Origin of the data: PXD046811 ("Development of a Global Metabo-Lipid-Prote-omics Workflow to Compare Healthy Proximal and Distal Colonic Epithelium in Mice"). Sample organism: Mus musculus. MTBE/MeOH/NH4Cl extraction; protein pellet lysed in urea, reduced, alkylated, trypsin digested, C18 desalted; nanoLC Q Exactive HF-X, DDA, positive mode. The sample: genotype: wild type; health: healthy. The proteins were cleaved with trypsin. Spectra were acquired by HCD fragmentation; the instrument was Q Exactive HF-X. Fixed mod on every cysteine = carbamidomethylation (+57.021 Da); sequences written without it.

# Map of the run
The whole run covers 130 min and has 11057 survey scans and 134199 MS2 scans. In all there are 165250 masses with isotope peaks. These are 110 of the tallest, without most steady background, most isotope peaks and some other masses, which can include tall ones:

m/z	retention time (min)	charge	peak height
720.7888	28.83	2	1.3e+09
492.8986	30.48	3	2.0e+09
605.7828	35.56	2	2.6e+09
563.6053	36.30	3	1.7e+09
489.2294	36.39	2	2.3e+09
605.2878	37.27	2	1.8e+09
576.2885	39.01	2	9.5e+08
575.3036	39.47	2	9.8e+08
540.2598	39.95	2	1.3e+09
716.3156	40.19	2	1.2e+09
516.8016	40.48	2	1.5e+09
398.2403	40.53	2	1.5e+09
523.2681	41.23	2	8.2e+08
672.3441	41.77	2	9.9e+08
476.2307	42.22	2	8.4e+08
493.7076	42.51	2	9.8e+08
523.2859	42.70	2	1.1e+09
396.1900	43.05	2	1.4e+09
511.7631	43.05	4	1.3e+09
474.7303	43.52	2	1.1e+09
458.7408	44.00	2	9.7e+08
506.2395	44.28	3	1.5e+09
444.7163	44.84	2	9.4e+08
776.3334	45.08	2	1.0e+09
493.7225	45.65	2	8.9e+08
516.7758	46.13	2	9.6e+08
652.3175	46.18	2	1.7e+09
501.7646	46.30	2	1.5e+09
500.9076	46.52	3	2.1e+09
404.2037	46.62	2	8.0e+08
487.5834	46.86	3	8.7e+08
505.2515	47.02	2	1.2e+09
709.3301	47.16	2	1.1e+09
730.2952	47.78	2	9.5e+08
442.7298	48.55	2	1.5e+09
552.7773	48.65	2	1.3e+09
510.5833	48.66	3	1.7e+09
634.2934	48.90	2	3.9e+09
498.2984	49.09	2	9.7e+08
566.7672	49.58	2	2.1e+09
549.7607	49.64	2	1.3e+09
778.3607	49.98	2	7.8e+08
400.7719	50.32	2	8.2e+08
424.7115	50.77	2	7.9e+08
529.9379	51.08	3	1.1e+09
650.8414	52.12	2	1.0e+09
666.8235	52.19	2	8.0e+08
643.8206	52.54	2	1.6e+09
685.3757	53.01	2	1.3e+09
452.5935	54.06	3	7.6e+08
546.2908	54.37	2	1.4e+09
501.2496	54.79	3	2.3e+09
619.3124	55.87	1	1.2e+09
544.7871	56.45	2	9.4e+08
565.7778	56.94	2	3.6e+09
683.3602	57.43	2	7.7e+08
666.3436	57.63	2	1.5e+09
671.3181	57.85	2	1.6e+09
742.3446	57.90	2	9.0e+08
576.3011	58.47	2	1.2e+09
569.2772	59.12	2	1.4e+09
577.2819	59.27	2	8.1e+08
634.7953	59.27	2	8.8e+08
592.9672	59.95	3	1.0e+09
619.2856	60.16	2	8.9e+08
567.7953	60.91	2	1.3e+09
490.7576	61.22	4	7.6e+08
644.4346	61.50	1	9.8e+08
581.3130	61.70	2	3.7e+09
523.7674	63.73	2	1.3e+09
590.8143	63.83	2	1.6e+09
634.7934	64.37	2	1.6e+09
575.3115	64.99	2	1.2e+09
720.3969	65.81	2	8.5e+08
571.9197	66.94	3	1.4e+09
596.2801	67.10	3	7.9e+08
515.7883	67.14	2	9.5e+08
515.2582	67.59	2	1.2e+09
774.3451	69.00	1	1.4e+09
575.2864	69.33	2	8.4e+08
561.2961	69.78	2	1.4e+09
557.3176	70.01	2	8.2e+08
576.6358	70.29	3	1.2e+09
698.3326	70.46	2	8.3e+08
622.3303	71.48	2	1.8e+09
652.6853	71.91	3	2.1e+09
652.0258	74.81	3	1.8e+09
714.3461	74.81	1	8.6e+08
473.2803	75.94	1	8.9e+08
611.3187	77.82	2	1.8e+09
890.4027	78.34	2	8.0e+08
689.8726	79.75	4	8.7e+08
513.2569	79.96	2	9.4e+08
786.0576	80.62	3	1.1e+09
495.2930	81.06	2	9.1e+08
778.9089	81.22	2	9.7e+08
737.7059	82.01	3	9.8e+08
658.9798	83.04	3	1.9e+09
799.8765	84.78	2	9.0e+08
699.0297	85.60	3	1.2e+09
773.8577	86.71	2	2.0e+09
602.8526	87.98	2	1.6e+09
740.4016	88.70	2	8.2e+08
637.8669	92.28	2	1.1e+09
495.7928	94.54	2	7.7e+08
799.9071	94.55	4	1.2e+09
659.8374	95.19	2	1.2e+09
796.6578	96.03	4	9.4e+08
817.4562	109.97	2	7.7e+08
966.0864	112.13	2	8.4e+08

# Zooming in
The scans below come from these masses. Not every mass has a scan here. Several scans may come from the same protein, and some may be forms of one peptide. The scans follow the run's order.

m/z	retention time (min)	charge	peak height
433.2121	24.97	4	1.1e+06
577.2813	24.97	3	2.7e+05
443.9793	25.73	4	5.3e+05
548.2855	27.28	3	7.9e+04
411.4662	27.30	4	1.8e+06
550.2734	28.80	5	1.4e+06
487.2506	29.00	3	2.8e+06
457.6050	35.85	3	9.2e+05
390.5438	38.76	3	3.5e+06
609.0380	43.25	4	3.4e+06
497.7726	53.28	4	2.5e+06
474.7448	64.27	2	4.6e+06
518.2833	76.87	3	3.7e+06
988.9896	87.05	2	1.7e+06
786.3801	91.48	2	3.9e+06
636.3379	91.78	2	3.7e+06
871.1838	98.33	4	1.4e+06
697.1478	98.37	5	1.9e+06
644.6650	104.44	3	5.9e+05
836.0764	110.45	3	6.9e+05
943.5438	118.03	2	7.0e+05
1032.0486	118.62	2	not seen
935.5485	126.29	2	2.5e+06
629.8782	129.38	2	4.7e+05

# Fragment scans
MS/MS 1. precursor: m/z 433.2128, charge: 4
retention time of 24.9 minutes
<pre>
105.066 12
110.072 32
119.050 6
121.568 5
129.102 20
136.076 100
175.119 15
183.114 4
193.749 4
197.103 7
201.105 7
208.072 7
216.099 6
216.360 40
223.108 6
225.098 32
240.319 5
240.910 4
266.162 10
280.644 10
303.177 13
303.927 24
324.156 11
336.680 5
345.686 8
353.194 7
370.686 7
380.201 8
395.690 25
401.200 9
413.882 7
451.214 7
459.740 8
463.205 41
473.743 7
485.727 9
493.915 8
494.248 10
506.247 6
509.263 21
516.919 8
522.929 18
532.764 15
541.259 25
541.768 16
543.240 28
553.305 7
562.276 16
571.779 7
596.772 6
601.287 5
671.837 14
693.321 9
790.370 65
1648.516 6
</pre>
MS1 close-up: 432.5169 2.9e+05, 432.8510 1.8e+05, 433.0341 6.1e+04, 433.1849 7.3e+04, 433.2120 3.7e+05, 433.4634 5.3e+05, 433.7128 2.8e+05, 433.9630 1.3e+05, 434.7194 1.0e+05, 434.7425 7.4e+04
Peak assignments: 175.119 (y1 +R), 303.177 (y2 +Q), 463.205 (y3 +C), 562.276 (y4 +V), 693.321 (y5 +M), 790.370 (y6 +P), 395.690 (y6++), 459.740 (y7++ +K), 571.779 (y9++ +SH), 671.837 (y11++ +TV), 493.915 (y12+++ +H), 370.686 (y12++++), 522.929 (y13+++ +S), 451.214 (y7-NH3++), 223.108 (a2), 197.103 (SH-CO internal), 225.098 (SH internal), 266.162 (HK internal), 353.194 (SHK internal), 110.072 (imm(H)), 136.076 (imm(Y)), 494.248 (y12+++ 13C)
Leading candidate: YSHTVSHKPMVCQR, probability 99%

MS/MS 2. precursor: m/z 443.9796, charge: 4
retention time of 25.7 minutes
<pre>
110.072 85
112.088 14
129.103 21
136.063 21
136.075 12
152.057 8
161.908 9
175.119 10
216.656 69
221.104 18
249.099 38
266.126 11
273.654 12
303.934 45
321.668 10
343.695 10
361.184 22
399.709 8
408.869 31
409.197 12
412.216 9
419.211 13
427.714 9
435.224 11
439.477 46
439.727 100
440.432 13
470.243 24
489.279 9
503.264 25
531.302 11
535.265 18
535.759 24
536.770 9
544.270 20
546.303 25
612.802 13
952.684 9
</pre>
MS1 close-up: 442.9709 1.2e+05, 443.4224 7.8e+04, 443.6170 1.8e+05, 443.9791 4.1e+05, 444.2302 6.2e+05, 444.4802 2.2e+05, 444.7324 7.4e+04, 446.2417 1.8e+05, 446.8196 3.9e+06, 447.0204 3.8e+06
Peak assignments: 175.119 (y1 +R), 361.184 (y3 +GE), 489.279 (y4 +K), 546.303 (y5 +G), 273.654 (y5++), 544.270 (y9++), 612.802 (y10++ +H), 408.869 (y10+++), 470.243 (y12+++ +AL), 503.264 (y13+++ +V), 266.126 (b2 +QH), 343.695 (b6++), 535.265 (y9-H2O++), 535.759 (y9-NH3++), 249.099 (b2-NH3), 419.211 (b4-NH3), 531.302 (b5-H2O), 536.770 (b9-H2O++), 439.477 (precursor-H2O++++), 439.727 (precursor-NH3++++), 110.072 (imm(H)), 112.088 (imm(R-NH3))
Leading candidate: QHVALHQEFHGKGER, probability 99%

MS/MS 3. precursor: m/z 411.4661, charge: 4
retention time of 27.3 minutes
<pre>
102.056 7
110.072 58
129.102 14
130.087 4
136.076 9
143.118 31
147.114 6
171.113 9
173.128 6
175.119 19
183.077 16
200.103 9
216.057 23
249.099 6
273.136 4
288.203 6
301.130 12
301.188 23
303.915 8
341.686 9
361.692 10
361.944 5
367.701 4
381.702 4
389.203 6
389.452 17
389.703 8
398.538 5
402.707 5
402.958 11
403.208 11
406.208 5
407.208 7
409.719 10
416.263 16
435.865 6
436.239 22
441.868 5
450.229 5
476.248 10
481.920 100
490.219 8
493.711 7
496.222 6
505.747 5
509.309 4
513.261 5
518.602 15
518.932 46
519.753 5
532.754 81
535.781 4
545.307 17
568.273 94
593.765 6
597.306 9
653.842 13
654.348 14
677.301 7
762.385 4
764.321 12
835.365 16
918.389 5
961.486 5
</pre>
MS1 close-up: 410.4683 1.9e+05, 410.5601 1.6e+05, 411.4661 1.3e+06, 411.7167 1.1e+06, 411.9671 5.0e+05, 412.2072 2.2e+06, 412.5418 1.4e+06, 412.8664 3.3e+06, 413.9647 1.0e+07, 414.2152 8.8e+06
Peak assignments: 175.119 (y1 +R), 288.203 (y2 +L), 416.263 (y3 +Q), 545.307 (y4 +E), 341.686 (y5++ +H), 406.208 (y6++ +E), 597.306 (y9++ +RPE), 398.538 (y9+++), 653.842 (y10++ +I), 436.239 (y10+++), 481.920 (y11+++ +H), 361.692 (y11++++), 200.103 (b2 +AQ), 961.486 (b8), 183.077 (b2-NH3), 407.208 (precursor-NH3++++), 102.056 (imm(E)), 110.072 (imm(H)), 361.944 (y11++++ 13C), 654.348 (y10++ 13C)
Leading candidate: AQHIRPEEHEQLR, probability 99%

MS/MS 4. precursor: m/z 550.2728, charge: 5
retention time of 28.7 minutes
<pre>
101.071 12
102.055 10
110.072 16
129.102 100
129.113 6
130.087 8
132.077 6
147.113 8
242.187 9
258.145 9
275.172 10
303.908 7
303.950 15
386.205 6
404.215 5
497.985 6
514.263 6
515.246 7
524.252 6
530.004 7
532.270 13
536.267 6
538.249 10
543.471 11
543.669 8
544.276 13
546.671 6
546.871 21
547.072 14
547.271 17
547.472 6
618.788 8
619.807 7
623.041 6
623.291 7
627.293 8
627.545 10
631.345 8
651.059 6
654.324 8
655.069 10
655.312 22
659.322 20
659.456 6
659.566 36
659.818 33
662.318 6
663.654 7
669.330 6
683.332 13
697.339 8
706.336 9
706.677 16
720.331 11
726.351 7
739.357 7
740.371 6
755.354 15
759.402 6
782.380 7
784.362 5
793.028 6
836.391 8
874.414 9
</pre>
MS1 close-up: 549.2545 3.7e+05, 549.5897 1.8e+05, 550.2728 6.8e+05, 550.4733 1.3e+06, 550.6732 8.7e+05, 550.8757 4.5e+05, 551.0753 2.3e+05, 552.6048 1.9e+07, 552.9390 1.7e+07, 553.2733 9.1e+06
Peak assignments: 147.113 (y1 +K), 275.172 (y2 +Q), 404.215 (y3 +E), 532.270 (y4 +Q), 631.345 (y5 +V), 759.402 (y6 +Q), 874.414 (y7 +D), 619.807 (y10++ +NLH), 784.362 (y13++ +AEE), 654.324 (y16+++ +HKQ), 683.332 (y17+++ +S), 726.351 (y18+++ +E), 242.187 (b2 +LK), 755.354 (b13++), 663.654 (b17+++), 706.336 (b18+++ +Q), 739.357 (b19+++ +V), 129.102 (y1-H2O), 130.087 (y1-NH3), 258.145 (y2-NH3), 386.205 (y3-H2O), 514.263 (y4-H2O), 515.246 (y4-NH3), 546.671 (precursor-H2O^5), 546.871 (precursor-NH3^5), 101.071 (imm(Q)), 102.055 (imm(E)), 110.072 (imm(H)), 547.072 (precursor-NH3^5 13C), 547.271 (precursor-NH3^5 13C2), 547.472 (precursor-NH3^5 13C3)
Leading candidate: LKNQSESHKQAEENLHDQVQEQK, probability 99%

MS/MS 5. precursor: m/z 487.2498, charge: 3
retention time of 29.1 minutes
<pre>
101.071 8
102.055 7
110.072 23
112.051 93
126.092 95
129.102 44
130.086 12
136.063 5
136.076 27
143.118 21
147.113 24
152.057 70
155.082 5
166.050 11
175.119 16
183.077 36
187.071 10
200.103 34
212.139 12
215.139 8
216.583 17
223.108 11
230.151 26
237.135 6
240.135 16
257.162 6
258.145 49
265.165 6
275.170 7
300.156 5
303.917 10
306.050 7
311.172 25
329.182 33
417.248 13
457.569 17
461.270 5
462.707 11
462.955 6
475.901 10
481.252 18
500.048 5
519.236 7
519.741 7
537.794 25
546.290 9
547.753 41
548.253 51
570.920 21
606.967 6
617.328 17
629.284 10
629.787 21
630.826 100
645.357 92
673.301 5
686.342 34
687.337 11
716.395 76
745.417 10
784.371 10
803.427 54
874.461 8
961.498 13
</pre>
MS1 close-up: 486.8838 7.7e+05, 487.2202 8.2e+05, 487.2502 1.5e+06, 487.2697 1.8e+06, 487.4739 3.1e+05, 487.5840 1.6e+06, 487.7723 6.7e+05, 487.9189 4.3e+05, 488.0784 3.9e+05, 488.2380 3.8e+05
Peak assignments: 147.113 (y1 +K), 275.170 (y2 +Q), 417.248 (y4 +AA), 546.290 (y5 +E), 617.328 (y6 +A), 745.417 (y7 +K), 874.461 (y8 +E), 961.498 (y9 +S), 481.252 (y9++), 537.794 (y10++ +L), 630.826 (y12++ +GE), 200.103 (b2 +AQ), 129.102 (y1-H2O), 130.086 (y1-NH3), 257.162 (y2-H2O), 258.145 (y2-NH3), 329.182 (y3-NH3), 686.342 (y13-NH3++), 183.077 (b2-NH3), 300.156 (GEL internal), 101.071 (imm(Q)), 102.055 (imm(E))
Leading candidate: AQGELSEKAEAAQK, probability 99%

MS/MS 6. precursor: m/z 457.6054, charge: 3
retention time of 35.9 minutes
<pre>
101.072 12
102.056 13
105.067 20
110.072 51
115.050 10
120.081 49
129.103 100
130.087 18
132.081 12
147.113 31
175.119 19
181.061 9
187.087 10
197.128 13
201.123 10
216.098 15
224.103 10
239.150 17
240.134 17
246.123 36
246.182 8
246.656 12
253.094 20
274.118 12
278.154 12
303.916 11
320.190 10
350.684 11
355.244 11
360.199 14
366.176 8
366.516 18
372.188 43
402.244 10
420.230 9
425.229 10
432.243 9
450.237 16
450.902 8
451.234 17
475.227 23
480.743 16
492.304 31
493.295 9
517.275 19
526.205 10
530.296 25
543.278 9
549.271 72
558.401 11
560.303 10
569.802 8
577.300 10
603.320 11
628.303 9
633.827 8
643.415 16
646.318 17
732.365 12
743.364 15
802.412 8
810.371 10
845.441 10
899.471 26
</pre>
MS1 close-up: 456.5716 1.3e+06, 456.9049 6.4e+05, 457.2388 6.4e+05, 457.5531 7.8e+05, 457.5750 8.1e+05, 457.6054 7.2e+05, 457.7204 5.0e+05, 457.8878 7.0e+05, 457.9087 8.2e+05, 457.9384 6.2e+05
Peak assignments: 147.113 (y1 +K), 246.182 (y2 +V), 432.243 (y4 +GE), 560.303 (y5 +Q), 129.103 (b2++ +KK), 130.087 (y1-NH3), 543.278 (y5-NH3), 101.072 (imm(Q)), 102.056 (imm(E))
Leading candidate: KKQIEALQGEVK, probability 90%
Probable co-eluting peptide: SWHDIEKDNAR, charge 3, m/z 457.55; its peaks: 175.119 (y1), 274.118 (b2), 360.199 (y3), 475.227 (y4), 526.205 (b4), 603.320 (y5), 732.365 (y6)

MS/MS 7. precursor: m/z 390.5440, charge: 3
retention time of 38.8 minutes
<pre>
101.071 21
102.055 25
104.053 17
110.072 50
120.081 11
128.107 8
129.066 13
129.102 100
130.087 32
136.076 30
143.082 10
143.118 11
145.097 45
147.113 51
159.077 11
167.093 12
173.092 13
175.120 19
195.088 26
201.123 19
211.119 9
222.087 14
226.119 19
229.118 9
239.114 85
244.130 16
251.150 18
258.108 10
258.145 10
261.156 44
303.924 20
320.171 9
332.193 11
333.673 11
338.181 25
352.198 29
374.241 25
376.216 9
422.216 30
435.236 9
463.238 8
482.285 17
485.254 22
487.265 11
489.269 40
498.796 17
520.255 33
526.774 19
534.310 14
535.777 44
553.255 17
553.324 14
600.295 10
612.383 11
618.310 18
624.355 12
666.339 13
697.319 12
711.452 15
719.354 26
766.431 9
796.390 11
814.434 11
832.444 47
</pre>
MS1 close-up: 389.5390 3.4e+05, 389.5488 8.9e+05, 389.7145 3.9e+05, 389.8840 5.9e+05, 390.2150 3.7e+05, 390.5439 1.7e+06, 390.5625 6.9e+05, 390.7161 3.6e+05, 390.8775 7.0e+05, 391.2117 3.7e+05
Peak assignments: 147.113 (y1 +K), 261.156 (y2 +N), 374.241 (y3 +L), 489.269 (y4 +D), 618.310 (y5 +E), 719.354 (y6 +T), 832.444 (y7 +L), 485.254 (y8++ +H), 535.777 (y9++ +T), 201.123 (b2 +VT), 338.181 (b3 +H), 796.390 (b7), 129.102 (y1-H2O), 130.087 (y1-NH3), 244.130 (y2-NH3), 600.295 (y5-H2O), 814.434 (y7-H2O), 526.774 (y9-H2O++), 320.171 (b3-H2O), 534.310 (b5-H2O), 352.198 (THL internal), 102.055 (imm(E)), 110.072 (imm(H))
Leading candidate: VTHLTEDLNK, probability 99%

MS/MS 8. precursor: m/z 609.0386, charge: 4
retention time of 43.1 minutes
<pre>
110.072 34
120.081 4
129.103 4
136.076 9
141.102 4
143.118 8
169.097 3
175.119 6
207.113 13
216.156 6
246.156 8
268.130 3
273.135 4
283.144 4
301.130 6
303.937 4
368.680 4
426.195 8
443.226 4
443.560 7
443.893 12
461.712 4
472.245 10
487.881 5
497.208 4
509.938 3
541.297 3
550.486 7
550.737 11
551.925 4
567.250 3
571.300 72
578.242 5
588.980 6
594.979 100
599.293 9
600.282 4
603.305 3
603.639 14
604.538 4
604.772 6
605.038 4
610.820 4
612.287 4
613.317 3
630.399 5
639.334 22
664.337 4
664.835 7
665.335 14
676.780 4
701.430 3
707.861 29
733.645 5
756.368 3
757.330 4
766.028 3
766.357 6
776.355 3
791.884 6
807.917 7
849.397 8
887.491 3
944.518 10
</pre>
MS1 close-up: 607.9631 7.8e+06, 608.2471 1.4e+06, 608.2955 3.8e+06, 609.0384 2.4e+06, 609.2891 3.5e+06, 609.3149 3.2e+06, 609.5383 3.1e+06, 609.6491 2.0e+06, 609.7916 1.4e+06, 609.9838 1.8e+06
Peak assignments: 175.119 (y1 +R), 630.399 (y6), 701.430 (y7 +A), 887.491 (y9 +GE), 944.518 (y10 +G), 541.297 (y11++ +H), 613.317 (y13++ +SG), 756.368 (y16++ +GND), 791.884 (y17++ +A), 849.397 (y18++ +D), 612.287 (y19+++ +H), 766.028 (y23+++), 301.130 (b2 +HY), 599.293 (b5 +QAV), 368.680 (b6++ +H), 426.195 (b7++ +D), 461.712 (b8++ +A), 676.780 (b13++), 497.208 (b14+++ +H), 578.242 (b17+++ +GGE), 273.135 (a2), 571.300 (a5), 604.538 (precursor-H2O++++), 604.772 (precursor-NH3++++), 110.072 (imm(H)), 136.076 (imm(Y)), 766.357 (y23+++ 13C)
Leading candidate: HYQAVHDAGNDSGHGGEAGLALTR, probability 99%

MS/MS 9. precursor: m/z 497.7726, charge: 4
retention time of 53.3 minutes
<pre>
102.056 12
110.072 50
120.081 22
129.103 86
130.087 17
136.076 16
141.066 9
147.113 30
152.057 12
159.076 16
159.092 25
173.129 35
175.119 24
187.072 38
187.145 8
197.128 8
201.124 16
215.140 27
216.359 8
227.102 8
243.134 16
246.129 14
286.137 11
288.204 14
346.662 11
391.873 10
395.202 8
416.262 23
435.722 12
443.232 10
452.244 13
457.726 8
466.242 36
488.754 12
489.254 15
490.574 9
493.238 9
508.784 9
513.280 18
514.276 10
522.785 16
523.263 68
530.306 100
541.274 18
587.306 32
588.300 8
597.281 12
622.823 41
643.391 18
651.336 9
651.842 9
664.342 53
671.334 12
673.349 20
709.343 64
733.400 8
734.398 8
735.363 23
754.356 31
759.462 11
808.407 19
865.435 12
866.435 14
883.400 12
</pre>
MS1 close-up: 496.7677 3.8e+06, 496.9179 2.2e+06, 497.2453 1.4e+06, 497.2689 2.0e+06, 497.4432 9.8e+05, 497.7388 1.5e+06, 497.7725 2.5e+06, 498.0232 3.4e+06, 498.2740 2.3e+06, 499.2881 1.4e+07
Peak assignments: 175.119 (y1 +R), 288.204 (y2 +L), 416.262 (y3 +Q), 530.306 (y4 +N), 643.391 (y5 +I), 466.242 (b8++), 522.785 (b9++ +L), 587.306 (b10++ +E), 391.873 (b10+++), 622.823 (b11++ +A), 673.349 (b12++ +T), 513.280 (y4-NH3), 865.435 (y15-NH3++), 457.726 (b8-NH3++), 514.276 (b9-NH3++), 664.342 (b12-H2O++), 102.056 (imm(E)), 110.072 (imm(H))
Leading candidate: KLQSEHAHLEATINQLR, probability 99%
Probable co-eluting peptide: GEVWGAGYR, charge 2, m/z 497.74; its peaks: 187.072 (b2), 395.202 (y3), 523.263 (y5), 709.343 (y6), 808.407 (y7)

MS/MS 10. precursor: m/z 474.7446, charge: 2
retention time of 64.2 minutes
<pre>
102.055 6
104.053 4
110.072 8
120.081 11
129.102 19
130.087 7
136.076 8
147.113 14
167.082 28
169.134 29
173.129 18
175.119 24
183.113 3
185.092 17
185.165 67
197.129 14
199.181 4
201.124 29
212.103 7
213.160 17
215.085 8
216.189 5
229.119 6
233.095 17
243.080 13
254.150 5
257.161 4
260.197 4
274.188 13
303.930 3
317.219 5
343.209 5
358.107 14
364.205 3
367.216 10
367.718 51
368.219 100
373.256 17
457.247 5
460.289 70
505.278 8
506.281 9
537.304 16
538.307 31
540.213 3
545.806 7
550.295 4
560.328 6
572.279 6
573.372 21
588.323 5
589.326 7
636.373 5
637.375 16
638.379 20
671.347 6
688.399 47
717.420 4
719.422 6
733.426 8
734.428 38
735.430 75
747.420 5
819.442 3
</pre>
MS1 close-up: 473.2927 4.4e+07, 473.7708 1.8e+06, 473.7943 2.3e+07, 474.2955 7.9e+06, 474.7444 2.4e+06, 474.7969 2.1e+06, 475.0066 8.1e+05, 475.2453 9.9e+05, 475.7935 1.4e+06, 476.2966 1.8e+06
Peak assignments: 175.119 (y1 +R), 274.188 (y2 +V), 373.256 (y3 +V), 460.289 (y4 +S), 573.372 (y5 +L), 688.399 (y6 +D), 819.442 (y7 +M), 257.161 (y2-NH3), 243.080 (b2-H2O), 358.107 (b3-H2O), 102.055 (a1), 233.095 (a2), 104.053 (imm(M))
Leading candidate: EMDLSVVR, probability 99%
Probable co-eluting peptide: LVPVGYGIK, charge 2, m/z 473.29; its peaks: 147.113 (y1), 213.160 (b2), 260.197 (y2), 317.219 (y3), 537.304 (y5), 636.373 (y6), 733.426 (y7)

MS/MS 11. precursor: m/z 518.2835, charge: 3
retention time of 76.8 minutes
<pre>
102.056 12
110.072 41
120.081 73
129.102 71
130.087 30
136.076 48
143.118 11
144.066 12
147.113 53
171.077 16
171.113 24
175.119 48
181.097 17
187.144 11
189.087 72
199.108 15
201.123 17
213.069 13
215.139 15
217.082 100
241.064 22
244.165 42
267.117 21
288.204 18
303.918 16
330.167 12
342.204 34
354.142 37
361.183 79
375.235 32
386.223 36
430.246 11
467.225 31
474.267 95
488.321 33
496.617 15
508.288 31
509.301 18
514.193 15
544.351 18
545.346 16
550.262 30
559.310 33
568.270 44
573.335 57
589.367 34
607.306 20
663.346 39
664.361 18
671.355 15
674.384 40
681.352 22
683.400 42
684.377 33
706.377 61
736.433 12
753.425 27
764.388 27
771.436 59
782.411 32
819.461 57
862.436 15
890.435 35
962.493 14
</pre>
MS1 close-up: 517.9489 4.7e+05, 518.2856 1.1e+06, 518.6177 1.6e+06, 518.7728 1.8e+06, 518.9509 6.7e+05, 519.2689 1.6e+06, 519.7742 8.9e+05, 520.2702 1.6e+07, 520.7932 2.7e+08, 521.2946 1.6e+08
Peak assignments: 175.119 (y1 +R), 361.183 (y3 +GE), 181.097 (y3++), 474.267 (y4 +L), 573.335 (y5 +V), 674.384 (y6 +T), 771.436 (y7 +P), 386.223 (y7++), 217.082 (b2 +DT), 354.142 (b3 +H), 467.225 (b4 +L), 568.270 (b5 +T), 681.352 (b6 +I), 782.411 (b7 +T), 753.425 (y7-H2O), 550.262 (b5-H2O), 663.346 (b6-H2O), 764.388 (b7-H2O), 962.493 (b9-H2O), 189.087 (a2), 143.118 (LG-CO internal), 171.113 (LG internal), 187.144 (LT-CO internal), 199.108 (TP internal), 201.123 (TV internal), 215.139 (LT internal), 102.056 (imm(E)), 110.072 (imm(H))
Leading candidate: DTHLTITPTVLGER, probability 99%

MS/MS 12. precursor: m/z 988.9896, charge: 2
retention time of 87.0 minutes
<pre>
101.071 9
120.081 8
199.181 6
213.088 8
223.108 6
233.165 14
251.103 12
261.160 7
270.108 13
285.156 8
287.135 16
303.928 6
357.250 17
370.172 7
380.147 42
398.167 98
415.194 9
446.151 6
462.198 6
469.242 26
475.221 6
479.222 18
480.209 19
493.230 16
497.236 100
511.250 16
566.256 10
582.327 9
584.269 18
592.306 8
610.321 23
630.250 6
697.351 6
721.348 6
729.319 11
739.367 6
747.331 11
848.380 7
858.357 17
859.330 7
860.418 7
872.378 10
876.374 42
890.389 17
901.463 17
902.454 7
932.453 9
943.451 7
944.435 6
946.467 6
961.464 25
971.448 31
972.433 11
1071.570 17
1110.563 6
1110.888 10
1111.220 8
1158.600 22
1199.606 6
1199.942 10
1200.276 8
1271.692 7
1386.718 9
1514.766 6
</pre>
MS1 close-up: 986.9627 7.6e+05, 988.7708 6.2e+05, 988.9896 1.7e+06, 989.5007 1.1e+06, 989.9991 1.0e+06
Peak assignments: 357.250 (y3 +PLK), 901.463 (y8), 1071.570 (y10 +GI), 1158.600 (y11 +S), 1271.692 (y12 +L), 1386.718 (y13 +D), 1514.766 (y15 +GA), 932.453 (y18++ +FN(+0.98)S), 261.160 (b2 +IF), 233.165 (a2), 120.081 (imm(F))
Leading candidate: IFN(+0.98)SGADLSGITEENAPLK, probability 85%; else anything else, probability 15%

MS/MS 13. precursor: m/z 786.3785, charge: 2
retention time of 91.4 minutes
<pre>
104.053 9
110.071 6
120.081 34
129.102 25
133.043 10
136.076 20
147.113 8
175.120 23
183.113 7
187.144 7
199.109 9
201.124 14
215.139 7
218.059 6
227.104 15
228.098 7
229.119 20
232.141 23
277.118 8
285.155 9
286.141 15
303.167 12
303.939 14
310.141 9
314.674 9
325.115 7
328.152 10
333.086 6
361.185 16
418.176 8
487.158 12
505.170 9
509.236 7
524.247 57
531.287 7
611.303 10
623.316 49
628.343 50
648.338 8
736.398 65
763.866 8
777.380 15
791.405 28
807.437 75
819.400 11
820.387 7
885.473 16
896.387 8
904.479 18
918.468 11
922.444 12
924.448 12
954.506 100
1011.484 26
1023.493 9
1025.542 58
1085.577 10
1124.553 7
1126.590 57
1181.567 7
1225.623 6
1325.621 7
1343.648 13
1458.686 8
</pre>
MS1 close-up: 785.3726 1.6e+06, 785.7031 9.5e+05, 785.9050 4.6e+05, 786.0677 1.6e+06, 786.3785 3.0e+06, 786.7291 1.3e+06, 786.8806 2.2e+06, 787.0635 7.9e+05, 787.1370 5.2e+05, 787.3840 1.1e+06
Peak assignments: 175.120 (y1 +R), 232.141 (y2 +G), 361.185 (y3 +E), 524.247 (y4 +Y), 623.316 (y5 +V), 736.398 (y6 +L), 807.437 (y7 +A), 954.506 (y8 +F), 1025.542 (y9 +A), 1126.590 (y10 +T), 1343.648 (y12 +GC), 229.119 (b2 +LD), 286.141 (b3 +G), 201.124 (a2), 777.380 (precursor-H2O++), 218.059 (GC internal), 333.086 (DGC internal), 120.081 (imm(F)), 133.043 (imm(C(cam))), 136.076 (imm(Y))
Leading candidate: LDGCTAFALVYEGR, probability 99%
Probable co-eluting peptide: FKKEEEIPETISFEMLDAAK, charge 3, m/z 785.73; its peaks: 147.113 (y1), 648.338 (y6), 904.479 (b7), 924.448 (y8), 1011.484 (y9), 1225.623 (y11)

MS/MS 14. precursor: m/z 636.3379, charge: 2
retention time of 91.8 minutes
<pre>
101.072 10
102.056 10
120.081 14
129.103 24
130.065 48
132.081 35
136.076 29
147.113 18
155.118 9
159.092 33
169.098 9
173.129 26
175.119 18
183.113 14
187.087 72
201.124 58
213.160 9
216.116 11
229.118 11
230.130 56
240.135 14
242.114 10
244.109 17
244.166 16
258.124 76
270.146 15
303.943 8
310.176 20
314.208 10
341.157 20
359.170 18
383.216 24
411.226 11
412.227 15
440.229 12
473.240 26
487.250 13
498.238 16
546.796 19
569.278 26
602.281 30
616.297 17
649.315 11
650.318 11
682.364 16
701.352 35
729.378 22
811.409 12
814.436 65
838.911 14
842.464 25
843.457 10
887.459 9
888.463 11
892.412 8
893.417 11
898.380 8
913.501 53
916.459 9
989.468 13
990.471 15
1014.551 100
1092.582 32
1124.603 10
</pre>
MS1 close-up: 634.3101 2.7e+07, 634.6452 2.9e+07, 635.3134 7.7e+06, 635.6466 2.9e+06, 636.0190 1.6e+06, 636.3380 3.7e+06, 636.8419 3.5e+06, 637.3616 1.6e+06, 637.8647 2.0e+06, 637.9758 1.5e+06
Peak assignments: 147.113 (y1 +K), 310.176 (y2 +Y), 473.240 (y3 +Y), 602.281 (y4 +E), 701.352 (y5 +V), 814.436 (y6 +L), 913.501 (y7 +V), 1014.551 (y8 +T), 258.124 (b2 +AW), 359.170 (b3 +T), 129.103 (y1-H2O), 341.157 (b3-H2O), 440.229 (b4-H2O), 230.130 (a2), 173.129 (TV-CO internal), 183.113 (TV-H2O internal), 201.124 (TV internal), 213.160 (VL internal), 229.118 (VE internal), 314.208 (TVL internal), 102.056 (imm(E)), 136.076 (imm(Y)), 159.092 (imm(W))
Leading candidate: AWTVLVEYYK, probability 99%

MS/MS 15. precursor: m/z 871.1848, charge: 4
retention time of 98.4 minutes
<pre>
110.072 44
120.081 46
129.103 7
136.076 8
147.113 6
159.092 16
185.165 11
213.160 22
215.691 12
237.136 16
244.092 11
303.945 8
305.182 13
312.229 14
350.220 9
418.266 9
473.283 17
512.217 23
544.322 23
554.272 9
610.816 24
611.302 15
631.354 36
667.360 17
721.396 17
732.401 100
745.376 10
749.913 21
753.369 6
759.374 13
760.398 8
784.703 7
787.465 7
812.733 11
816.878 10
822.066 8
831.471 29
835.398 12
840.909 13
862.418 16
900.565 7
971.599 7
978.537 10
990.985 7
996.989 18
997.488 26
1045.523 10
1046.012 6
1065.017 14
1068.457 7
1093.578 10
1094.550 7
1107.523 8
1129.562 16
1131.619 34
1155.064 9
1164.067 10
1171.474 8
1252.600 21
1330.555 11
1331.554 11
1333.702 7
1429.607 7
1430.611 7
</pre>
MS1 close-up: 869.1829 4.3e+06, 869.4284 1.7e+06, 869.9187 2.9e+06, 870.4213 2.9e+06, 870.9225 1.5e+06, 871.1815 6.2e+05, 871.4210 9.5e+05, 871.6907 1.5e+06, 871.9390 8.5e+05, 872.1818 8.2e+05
Peak assignments: 473.283 (y4), 544.322 (y5 +A), 631.354 (y6 +S), 732.401 (y7 +T), 831.471 (y8 +V), 978.537 (y9 +F), 1093.578 (y10 +D), 745.376 (y14++), 237.136 (b2 +VH), 350.220 (b3 +L), 554.272 (b11++), 610.816 (b12++ +L), 1333.702 (b13 +I), 667.360 (b13++), 760.398 (b14++ +W), 996.989 (b18++), 1045.523 (b19++ +P), 1129.562 (b21++ +PA), 753.369 (b21+++), 1252.600 (b23++ +MD), 835.398 (b23+++), 512.217 (PPAMD internal), 110.072 (imm(H)), 120.081 (imm(F)), 159.092 (imm(W)), 997.488 (b18++ 13C)
Leading candidate: VHLAEKGDGAELIWDKDDPPAMDFVTSAANLR, probability 99%
Probable co-eluting peptide: DQGPNVCALQQILGTK, charge 2, m/z 871.46; its peaks: 147.113 (y1), 244.092 (b2), 305.182 (y3), 418.266 (y4), 787.465 (y7), 1131.619 (y10)

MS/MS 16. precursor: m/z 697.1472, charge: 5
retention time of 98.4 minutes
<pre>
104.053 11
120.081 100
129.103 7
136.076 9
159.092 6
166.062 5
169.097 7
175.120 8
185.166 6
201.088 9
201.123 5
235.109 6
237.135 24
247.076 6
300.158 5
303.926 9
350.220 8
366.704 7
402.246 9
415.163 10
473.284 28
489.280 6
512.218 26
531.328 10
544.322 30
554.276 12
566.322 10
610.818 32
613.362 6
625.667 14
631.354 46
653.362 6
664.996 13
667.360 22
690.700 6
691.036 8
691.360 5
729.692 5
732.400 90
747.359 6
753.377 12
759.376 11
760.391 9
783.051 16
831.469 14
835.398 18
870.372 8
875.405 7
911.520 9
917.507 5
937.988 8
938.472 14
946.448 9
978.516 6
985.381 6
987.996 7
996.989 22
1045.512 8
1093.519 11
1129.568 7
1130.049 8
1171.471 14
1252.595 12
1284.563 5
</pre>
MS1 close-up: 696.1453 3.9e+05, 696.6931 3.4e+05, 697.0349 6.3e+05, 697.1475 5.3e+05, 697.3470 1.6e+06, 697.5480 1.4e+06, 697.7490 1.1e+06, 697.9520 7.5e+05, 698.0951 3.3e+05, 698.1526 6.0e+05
The same neutral mass as scan 15, in a different charge state and at about the same time. Recurring here: scan 15's b21+++, b23++, b23+++, y4, y5, y6, y7 and y8.
Peak assignments: 175.120 (y1 +R), 402.246 (y3 +NL), 473.284 (y4 +A), 544.322 (y5 +A), 631.354 (y6 +S), 732.400 (y7 +T), 366.704 (y7++), 831.469 (y8 +V), 237.135 (b2 +VH), 350.220 (b3 +L), 554.276 (b11++), 610.818 (b12++ +L), 667.360 (b13++ +I), 996.989 (b18++), 664.996 (b18+++), 1045.512 (b19++ +P), 729.692 (b20+++ +P), 1129.568 (b21++ +A), 753.377 (b21+++), 1252.595 (b23++ +MD), 835.398 (b23+++), 169.097 (PA internal), 201.123 (VT internal), 247.076 (MD internal), 415.163 (PAMD internal), 512.218 (PPAMD internal), 104.053 (imm(M)), 120.081 (imm(F)), 159.092 (imm(W))
Leading candidate: VHLAEKGDGAELIWDKDDPPAMDFVTSAANLR, probability 99%
Probable co-eluting peptide: EAVFAQYDFFR, charge 2, m/z 696.83; its peaks: 201.088 (b2), 300.158 (b3), 875.405 (y6), 946.448 (y7), 1093.519 (y8)

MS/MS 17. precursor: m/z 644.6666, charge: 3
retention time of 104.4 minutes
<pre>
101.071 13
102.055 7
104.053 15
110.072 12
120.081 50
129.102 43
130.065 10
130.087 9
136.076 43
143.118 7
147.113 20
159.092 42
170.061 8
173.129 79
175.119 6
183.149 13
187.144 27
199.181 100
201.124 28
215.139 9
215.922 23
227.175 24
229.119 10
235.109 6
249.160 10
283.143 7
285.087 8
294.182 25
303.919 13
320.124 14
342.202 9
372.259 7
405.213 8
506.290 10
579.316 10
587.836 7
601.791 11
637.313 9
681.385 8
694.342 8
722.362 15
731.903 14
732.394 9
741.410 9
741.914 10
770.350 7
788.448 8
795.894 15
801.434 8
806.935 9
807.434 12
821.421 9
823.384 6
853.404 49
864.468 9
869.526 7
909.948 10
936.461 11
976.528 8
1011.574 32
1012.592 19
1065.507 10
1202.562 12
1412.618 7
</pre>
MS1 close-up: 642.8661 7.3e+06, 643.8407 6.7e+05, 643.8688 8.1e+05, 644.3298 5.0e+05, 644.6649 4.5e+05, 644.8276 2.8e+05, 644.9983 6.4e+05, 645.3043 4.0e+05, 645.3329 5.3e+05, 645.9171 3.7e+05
Peak assignments: 147.113 (y1 +K), 294.182 (y2 +F), 579.316 (y5 +GVE), 694.342 (y6 +D), 823.384 (y7 +E), 936.461 (y8 +I), 1065.507 (y9 +E), 1202.562 (y10 +H), 601.791 (y10++), 637.313 (y11++ +A), 722.362 (y13++ +GL), 795.894 (y14++ +F), 853.404 (y15++ +D), 909.948 (y16++ +I), 227.175 (b2 +LI), 342.202 (b3 +D), 129.102 (y1-H2O), 130.087 (y1-NH3), 405.213 (y3-H2O), 199.181 (a2), 320.124 (DFG internal), 102.055 (imm(E)), 110.072 (imm(H)), 120.081 (imm(F))
Leading candidate: LIDFGLAHEIEDGVEFK, probability 99%

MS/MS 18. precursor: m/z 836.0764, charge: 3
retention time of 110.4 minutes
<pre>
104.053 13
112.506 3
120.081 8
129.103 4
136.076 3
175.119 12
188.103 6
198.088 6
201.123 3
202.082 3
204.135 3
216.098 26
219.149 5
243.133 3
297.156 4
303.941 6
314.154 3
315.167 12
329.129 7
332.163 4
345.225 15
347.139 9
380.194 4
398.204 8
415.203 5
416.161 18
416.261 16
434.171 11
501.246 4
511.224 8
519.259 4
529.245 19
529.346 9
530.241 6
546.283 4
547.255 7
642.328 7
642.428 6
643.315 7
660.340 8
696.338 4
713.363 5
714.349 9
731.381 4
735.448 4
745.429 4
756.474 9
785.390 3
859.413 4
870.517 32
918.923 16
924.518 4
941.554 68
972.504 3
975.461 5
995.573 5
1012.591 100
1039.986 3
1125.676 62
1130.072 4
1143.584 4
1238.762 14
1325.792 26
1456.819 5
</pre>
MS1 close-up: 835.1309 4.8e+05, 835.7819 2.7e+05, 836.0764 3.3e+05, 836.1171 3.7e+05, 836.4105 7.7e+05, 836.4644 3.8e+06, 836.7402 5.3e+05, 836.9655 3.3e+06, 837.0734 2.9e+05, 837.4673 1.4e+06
Peak assignments: 175.119 (y1 +R), 546.283 (y4 +SHF), 859.413 (y7 +NQA), 972.504 (y8 +L), 918.923 (y15++), 975.461 (y16++ +L), 1039.986 (y17++ +E), 202.082 (b2 +NS), 315.167 (b3 +L), 297.156 (b3-H2O), 120.081 (imm(F)), 136.076 (imm(Y))
Leading candidate: NSLIELPEDYSCLLNQASHFR, probability 90%
Probable co-eluting peptide: NTMSLLAANNLLAGLR, charge 2, m/z 836.47; its peaks: 216.098 (b2), 345.225 (y3), 347.139 (b3), 416.261 (y4), 434.171 (b4), 529.346 (y5), 547.255 (b5), 642.428 (y6), 660.340 (b6), 731.381 (b7), 756.474 (y7), 870.517 (y8), 941.554 (y9), 1012.591 (y10), 1125.676 (y11), 1143.584 (b11), 1238.762 (y12), 1325.792 (y13)

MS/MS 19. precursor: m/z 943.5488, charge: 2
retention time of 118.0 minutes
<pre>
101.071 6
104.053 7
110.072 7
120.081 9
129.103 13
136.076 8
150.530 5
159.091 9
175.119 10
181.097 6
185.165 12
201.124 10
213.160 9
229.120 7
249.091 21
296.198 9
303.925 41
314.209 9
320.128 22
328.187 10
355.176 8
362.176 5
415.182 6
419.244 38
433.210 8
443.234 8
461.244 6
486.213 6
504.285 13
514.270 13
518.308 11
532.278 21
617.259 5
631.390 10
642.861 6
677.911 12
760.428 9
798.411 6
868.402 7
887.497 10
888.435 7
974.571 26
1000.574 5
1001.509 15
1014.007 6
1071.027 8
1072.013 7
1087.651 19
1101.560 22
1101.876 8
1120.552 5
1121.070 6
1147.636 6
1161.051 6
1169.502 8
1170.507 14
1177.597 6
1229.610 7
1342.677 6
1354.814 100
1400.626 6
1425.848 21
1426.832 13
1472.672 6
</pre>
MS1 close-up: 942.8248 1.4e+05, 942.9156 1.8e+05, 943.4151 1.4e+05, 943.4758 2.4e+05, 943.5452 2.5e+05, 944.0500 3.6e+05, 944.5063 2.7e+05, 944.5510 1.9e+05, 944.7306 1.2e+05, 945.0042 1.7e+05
Peak assignments: 175.119 (y1 +R), 419.244 (y3 +PF), 518.308 (y4 +V), 631.390 (y5 +I), 760.428 (y6 +E), 974.571 (y8 +TL), 1087.651 (y9 +I), 1354.814 (y12 +PGL), 677.911 (y12++), 1425.848 (y13 +A), 213.160 (b2 +VL), 314.209 (b3 +T), 461.244 (b4 +M(+15.99)), 532.278 (b5 +A), 296.198 (b3-H2O), 443.234 (b4-H2O), 514.270 (b5-H2O), 185.165 (a2), 504.285 (a5), 249.091 (TM(+15.99) internal), 320.128 (TM(+15.99)A internal), 362.176 (LTM(+15.99) internal), 433.210 (LTM(+15.99)A internal), 104.053 (imm(M)), 120.081 (imm(F))
Leading candidate: VLTM(+15.99)APGLITLEIVPFR, probability 99%
Probable co-eluting peptide: MPWAMVWDFSEAVCR, charge 2, m/z 942.92; its peaks: 415.182 (b3), 617.259 (b5), 868.402 (y7), 1169.502 (y9)

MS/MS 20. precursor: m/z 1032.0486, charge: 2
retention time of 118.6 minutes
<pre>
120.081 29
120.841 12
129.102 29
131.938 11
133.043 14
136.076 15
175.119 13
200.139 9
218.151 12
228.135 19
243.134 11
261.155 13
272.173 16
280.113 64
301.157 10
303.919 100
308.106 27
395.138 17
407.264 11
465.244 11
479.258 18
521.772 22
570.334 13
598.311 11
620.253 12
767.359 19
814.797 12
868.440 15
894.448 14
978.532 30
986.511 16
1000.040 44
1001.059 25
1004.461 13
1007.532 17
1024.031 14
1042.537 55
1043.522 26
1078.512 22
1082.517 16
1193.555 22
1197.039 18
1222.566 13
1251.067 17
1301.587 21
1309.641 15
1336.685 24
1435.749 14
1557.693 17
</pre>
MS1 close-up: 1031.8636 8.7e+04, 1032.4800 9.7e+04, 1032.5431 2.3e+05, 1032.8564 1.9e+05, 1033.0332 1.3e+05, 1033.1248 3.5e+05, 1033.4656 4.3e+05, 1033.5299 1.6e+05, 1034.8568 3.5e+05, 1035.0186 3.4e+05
Peak assignments: -
Leading candidate: no reliable match

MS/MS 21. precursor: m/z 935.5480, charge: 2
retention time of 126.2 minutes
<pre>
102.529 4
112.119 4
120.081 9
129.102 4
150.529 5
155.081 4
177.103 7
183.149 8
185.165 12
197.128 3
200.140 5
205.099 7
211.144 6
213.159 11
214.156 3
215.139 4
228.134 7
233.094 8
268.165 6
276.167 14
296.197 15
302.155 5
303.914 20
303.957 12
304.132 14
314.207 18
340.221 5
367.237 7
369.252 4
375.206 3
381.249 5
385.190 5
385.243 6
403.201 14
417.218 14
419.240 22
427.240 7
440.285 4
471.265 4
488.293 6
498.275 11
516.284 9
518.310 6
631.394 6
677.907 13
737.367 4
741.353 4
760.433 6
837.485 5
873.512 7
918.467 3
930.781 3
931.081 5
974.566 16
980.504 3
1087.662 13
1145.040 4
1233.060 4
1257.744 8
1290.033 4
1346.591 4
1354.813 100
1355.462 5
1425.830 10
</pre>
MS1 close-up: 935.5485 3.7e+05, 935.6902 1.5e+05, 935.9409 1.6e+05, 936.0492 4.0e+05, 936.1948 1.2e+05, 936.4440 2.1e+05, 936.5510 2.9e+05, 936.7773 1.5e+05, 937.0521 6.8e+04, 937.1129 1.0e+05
Compared with scan 19, this peptide measures about 16.00 Da lighter. Shared peaks include scan 19's y4, y5, y6, y8, y9, y12, y12++ and y13. Moved by the same mass: that scan's b5 to 516.284.
Peak assignments: 419.240 (y3 +PFR), 518.310 (y4 +V), 631.394 (y5 +I), 760.433 (y6 +E), 873.512 (y7 +L), 974.566 (y8 +T), 1087.662 (y9 +I), 1257.744 (y11 +GL), 1354.813 (y12 +P), 677.907 (y12++), 1425.830 (y13 +A), 213.159 (b2 +VL), 314.207 (b3 +T), 516.284 (b5 +MA), 296.197 (b3-H2O), 427.240 (b4-H2O), 498.275 (b5-H2O), 185.165 (a2), 155.081 (PG internal), 197.128 (VP internal), 205.099 (TM-CO internal), 215.139 (LT internal), 233.094 (TM internal), 268.165 (PGL internal), 304.132 (TMA internal), 381.249 (PGLI internal), 385.243 (GLIT internal), 417.218 (LTMA internal), 120.081 (imm(F))
Leading candidate: VLTMAPGLITLEIVPFR, probability 99%

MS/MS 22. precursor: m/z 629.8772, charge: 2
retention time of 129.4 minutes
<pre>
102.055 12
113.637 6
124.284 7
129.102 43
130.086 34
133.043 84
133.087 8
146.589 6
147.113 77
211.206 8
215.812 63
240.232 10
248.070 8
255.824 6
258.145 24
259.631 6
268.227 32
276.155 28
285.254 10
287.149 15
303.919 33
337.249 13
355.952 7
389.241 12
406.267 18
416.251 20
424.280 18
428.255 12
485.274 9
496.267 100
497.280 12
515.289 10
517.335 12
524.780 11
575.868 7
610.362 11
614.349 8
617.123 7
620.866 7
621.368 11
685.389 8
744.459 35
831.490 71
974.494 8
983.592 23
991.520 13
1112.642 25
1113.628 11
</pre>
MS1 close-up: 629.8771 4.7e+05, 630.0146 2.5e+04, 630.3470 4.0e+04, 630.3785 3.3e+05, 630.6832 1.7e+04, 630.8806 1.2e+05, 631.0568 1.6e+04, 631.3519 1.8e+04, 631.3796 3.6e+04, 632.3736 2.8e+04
Peak assignments: 147.113 (y1 +K), 276.155 (y2 +E), 389.241 (y3 +L), 517.335 (y4 +K), 744.459 (y6 +LN), 831.490 (y7 +S), 416.251 (y7++), 991.520 (y8 +C), 496.267 (y8++), 268.227 (b1 +(+210.20)-G), 428.255 (b2 +C), 515.289 (b3 +S), 983.592 (b7), 1112.642 (b8 +E), 129.102 (y1-H2O), 130.086 (y1-NH3), 258.145 (y2-H2O), 614.349 (y5-NH3), 974.494 (y8-NH3), 497.280 (b3-H2O), 610.362 (b4-H2O), 240.232 (a1), 620.866 (precursor-H2O++), 621.368 (precursor-NH3++), 248.070 (CS internal), 485.274 (NKLE internal), 102.055 (imm(E)), 133.043 (imm(C(cam)))
Leading candidate: (+210.20)-GCSLNKLEK, probability 90%

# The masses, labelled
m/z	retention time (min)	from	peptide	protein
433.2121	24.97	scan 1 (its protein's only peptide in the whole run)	YSHTVSHKPMVCQR	UPF0461 protein C5orf24 homolog (Q80X32) (rests on one peptide)
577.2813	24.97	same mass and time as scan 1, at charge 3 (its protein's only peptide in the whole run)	YSHTVSHKPMVCQR	UPF0461 protein C5orf24 homolog (Q80X32) (rests on one peptide)
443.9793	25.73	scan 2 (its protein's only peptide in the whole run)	QHVALHQEFHGKGER	Fmc1 (rests on one peptide)
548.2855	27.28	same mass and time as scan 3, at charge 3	AQHIRPEEHEQLR	Uaca
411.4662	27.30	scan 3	AQHIRPEEHEQLR	Uaca
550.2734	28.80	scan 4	LKNQSESHKQAEENLHDQVQEQK	Eea1
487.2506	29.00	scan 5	AQGELSEKAEAAQK	Eea1
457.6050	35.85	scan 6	KKQIEALQGEVK	Eea1
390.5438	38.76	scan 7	VTHLTEDLNK	Eea1
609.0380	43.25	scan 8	HYQAVHDAGNDSGHGGEAGLALTR	Eea1
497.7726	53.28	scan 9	KLQSEHAHLEATINQLR	Eea1
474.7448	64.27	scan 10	EMDLSVVR	Nfkb1
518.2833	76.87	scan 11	DTHLTITPTVLGER	Shpk
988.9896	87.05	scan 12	IFN(+0.98)SGADLSGITEENAPLK	Serpina1e
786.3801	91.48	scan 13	LDGCTAFALVYEGR	Papss1
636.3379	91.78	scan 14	AWTVLVEYYK	Papss1
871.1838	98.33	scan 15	VHLAEKGDGAELIWDKDDPPAMDFVTSAANLR	Uba2
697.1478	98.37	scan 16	VHLAEKGDGAELIWDKDDPPAMDFVTSAANLR	Uba2
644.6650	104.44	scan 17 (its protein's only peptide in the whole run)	LIDFGLAHEIEDGVEFK	Dapk2 (rests on one peptide)
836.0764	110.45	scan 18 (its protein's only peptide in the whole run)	NSLIELPEDYSCLLNQASHFR	Ubr1 (rests on one peptide)
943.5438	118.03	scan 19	VLTM(+15.99)APGLITLEIVPFR	Papss1
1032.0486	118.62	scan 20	unassigned	-
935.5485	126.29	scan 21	VLTMAPGLITLEIVPFR	Papss1
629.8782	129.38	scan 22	(+210.20)-GCSLNKLEK	Rftn1

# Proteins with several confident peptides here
- Scans 4, 5, 6, 7, 8 and 9: 6 peptides of Early endosome antigen 1 (Eea1, Q8BL66). These scans cover residues 59-82, 193-202, 257-273, 363-376, 584-606 and 972-983 of its 1411 residues.
- Scans 13, 14, 19 and 21: 3 peptides of Bifunctional 3'-phosphoadenosine 5'-phosphosulfate synthase 1 (Papss1, Q60967). These scans cover residues 320-333, 545-561 and 610-619 of its 624 residues.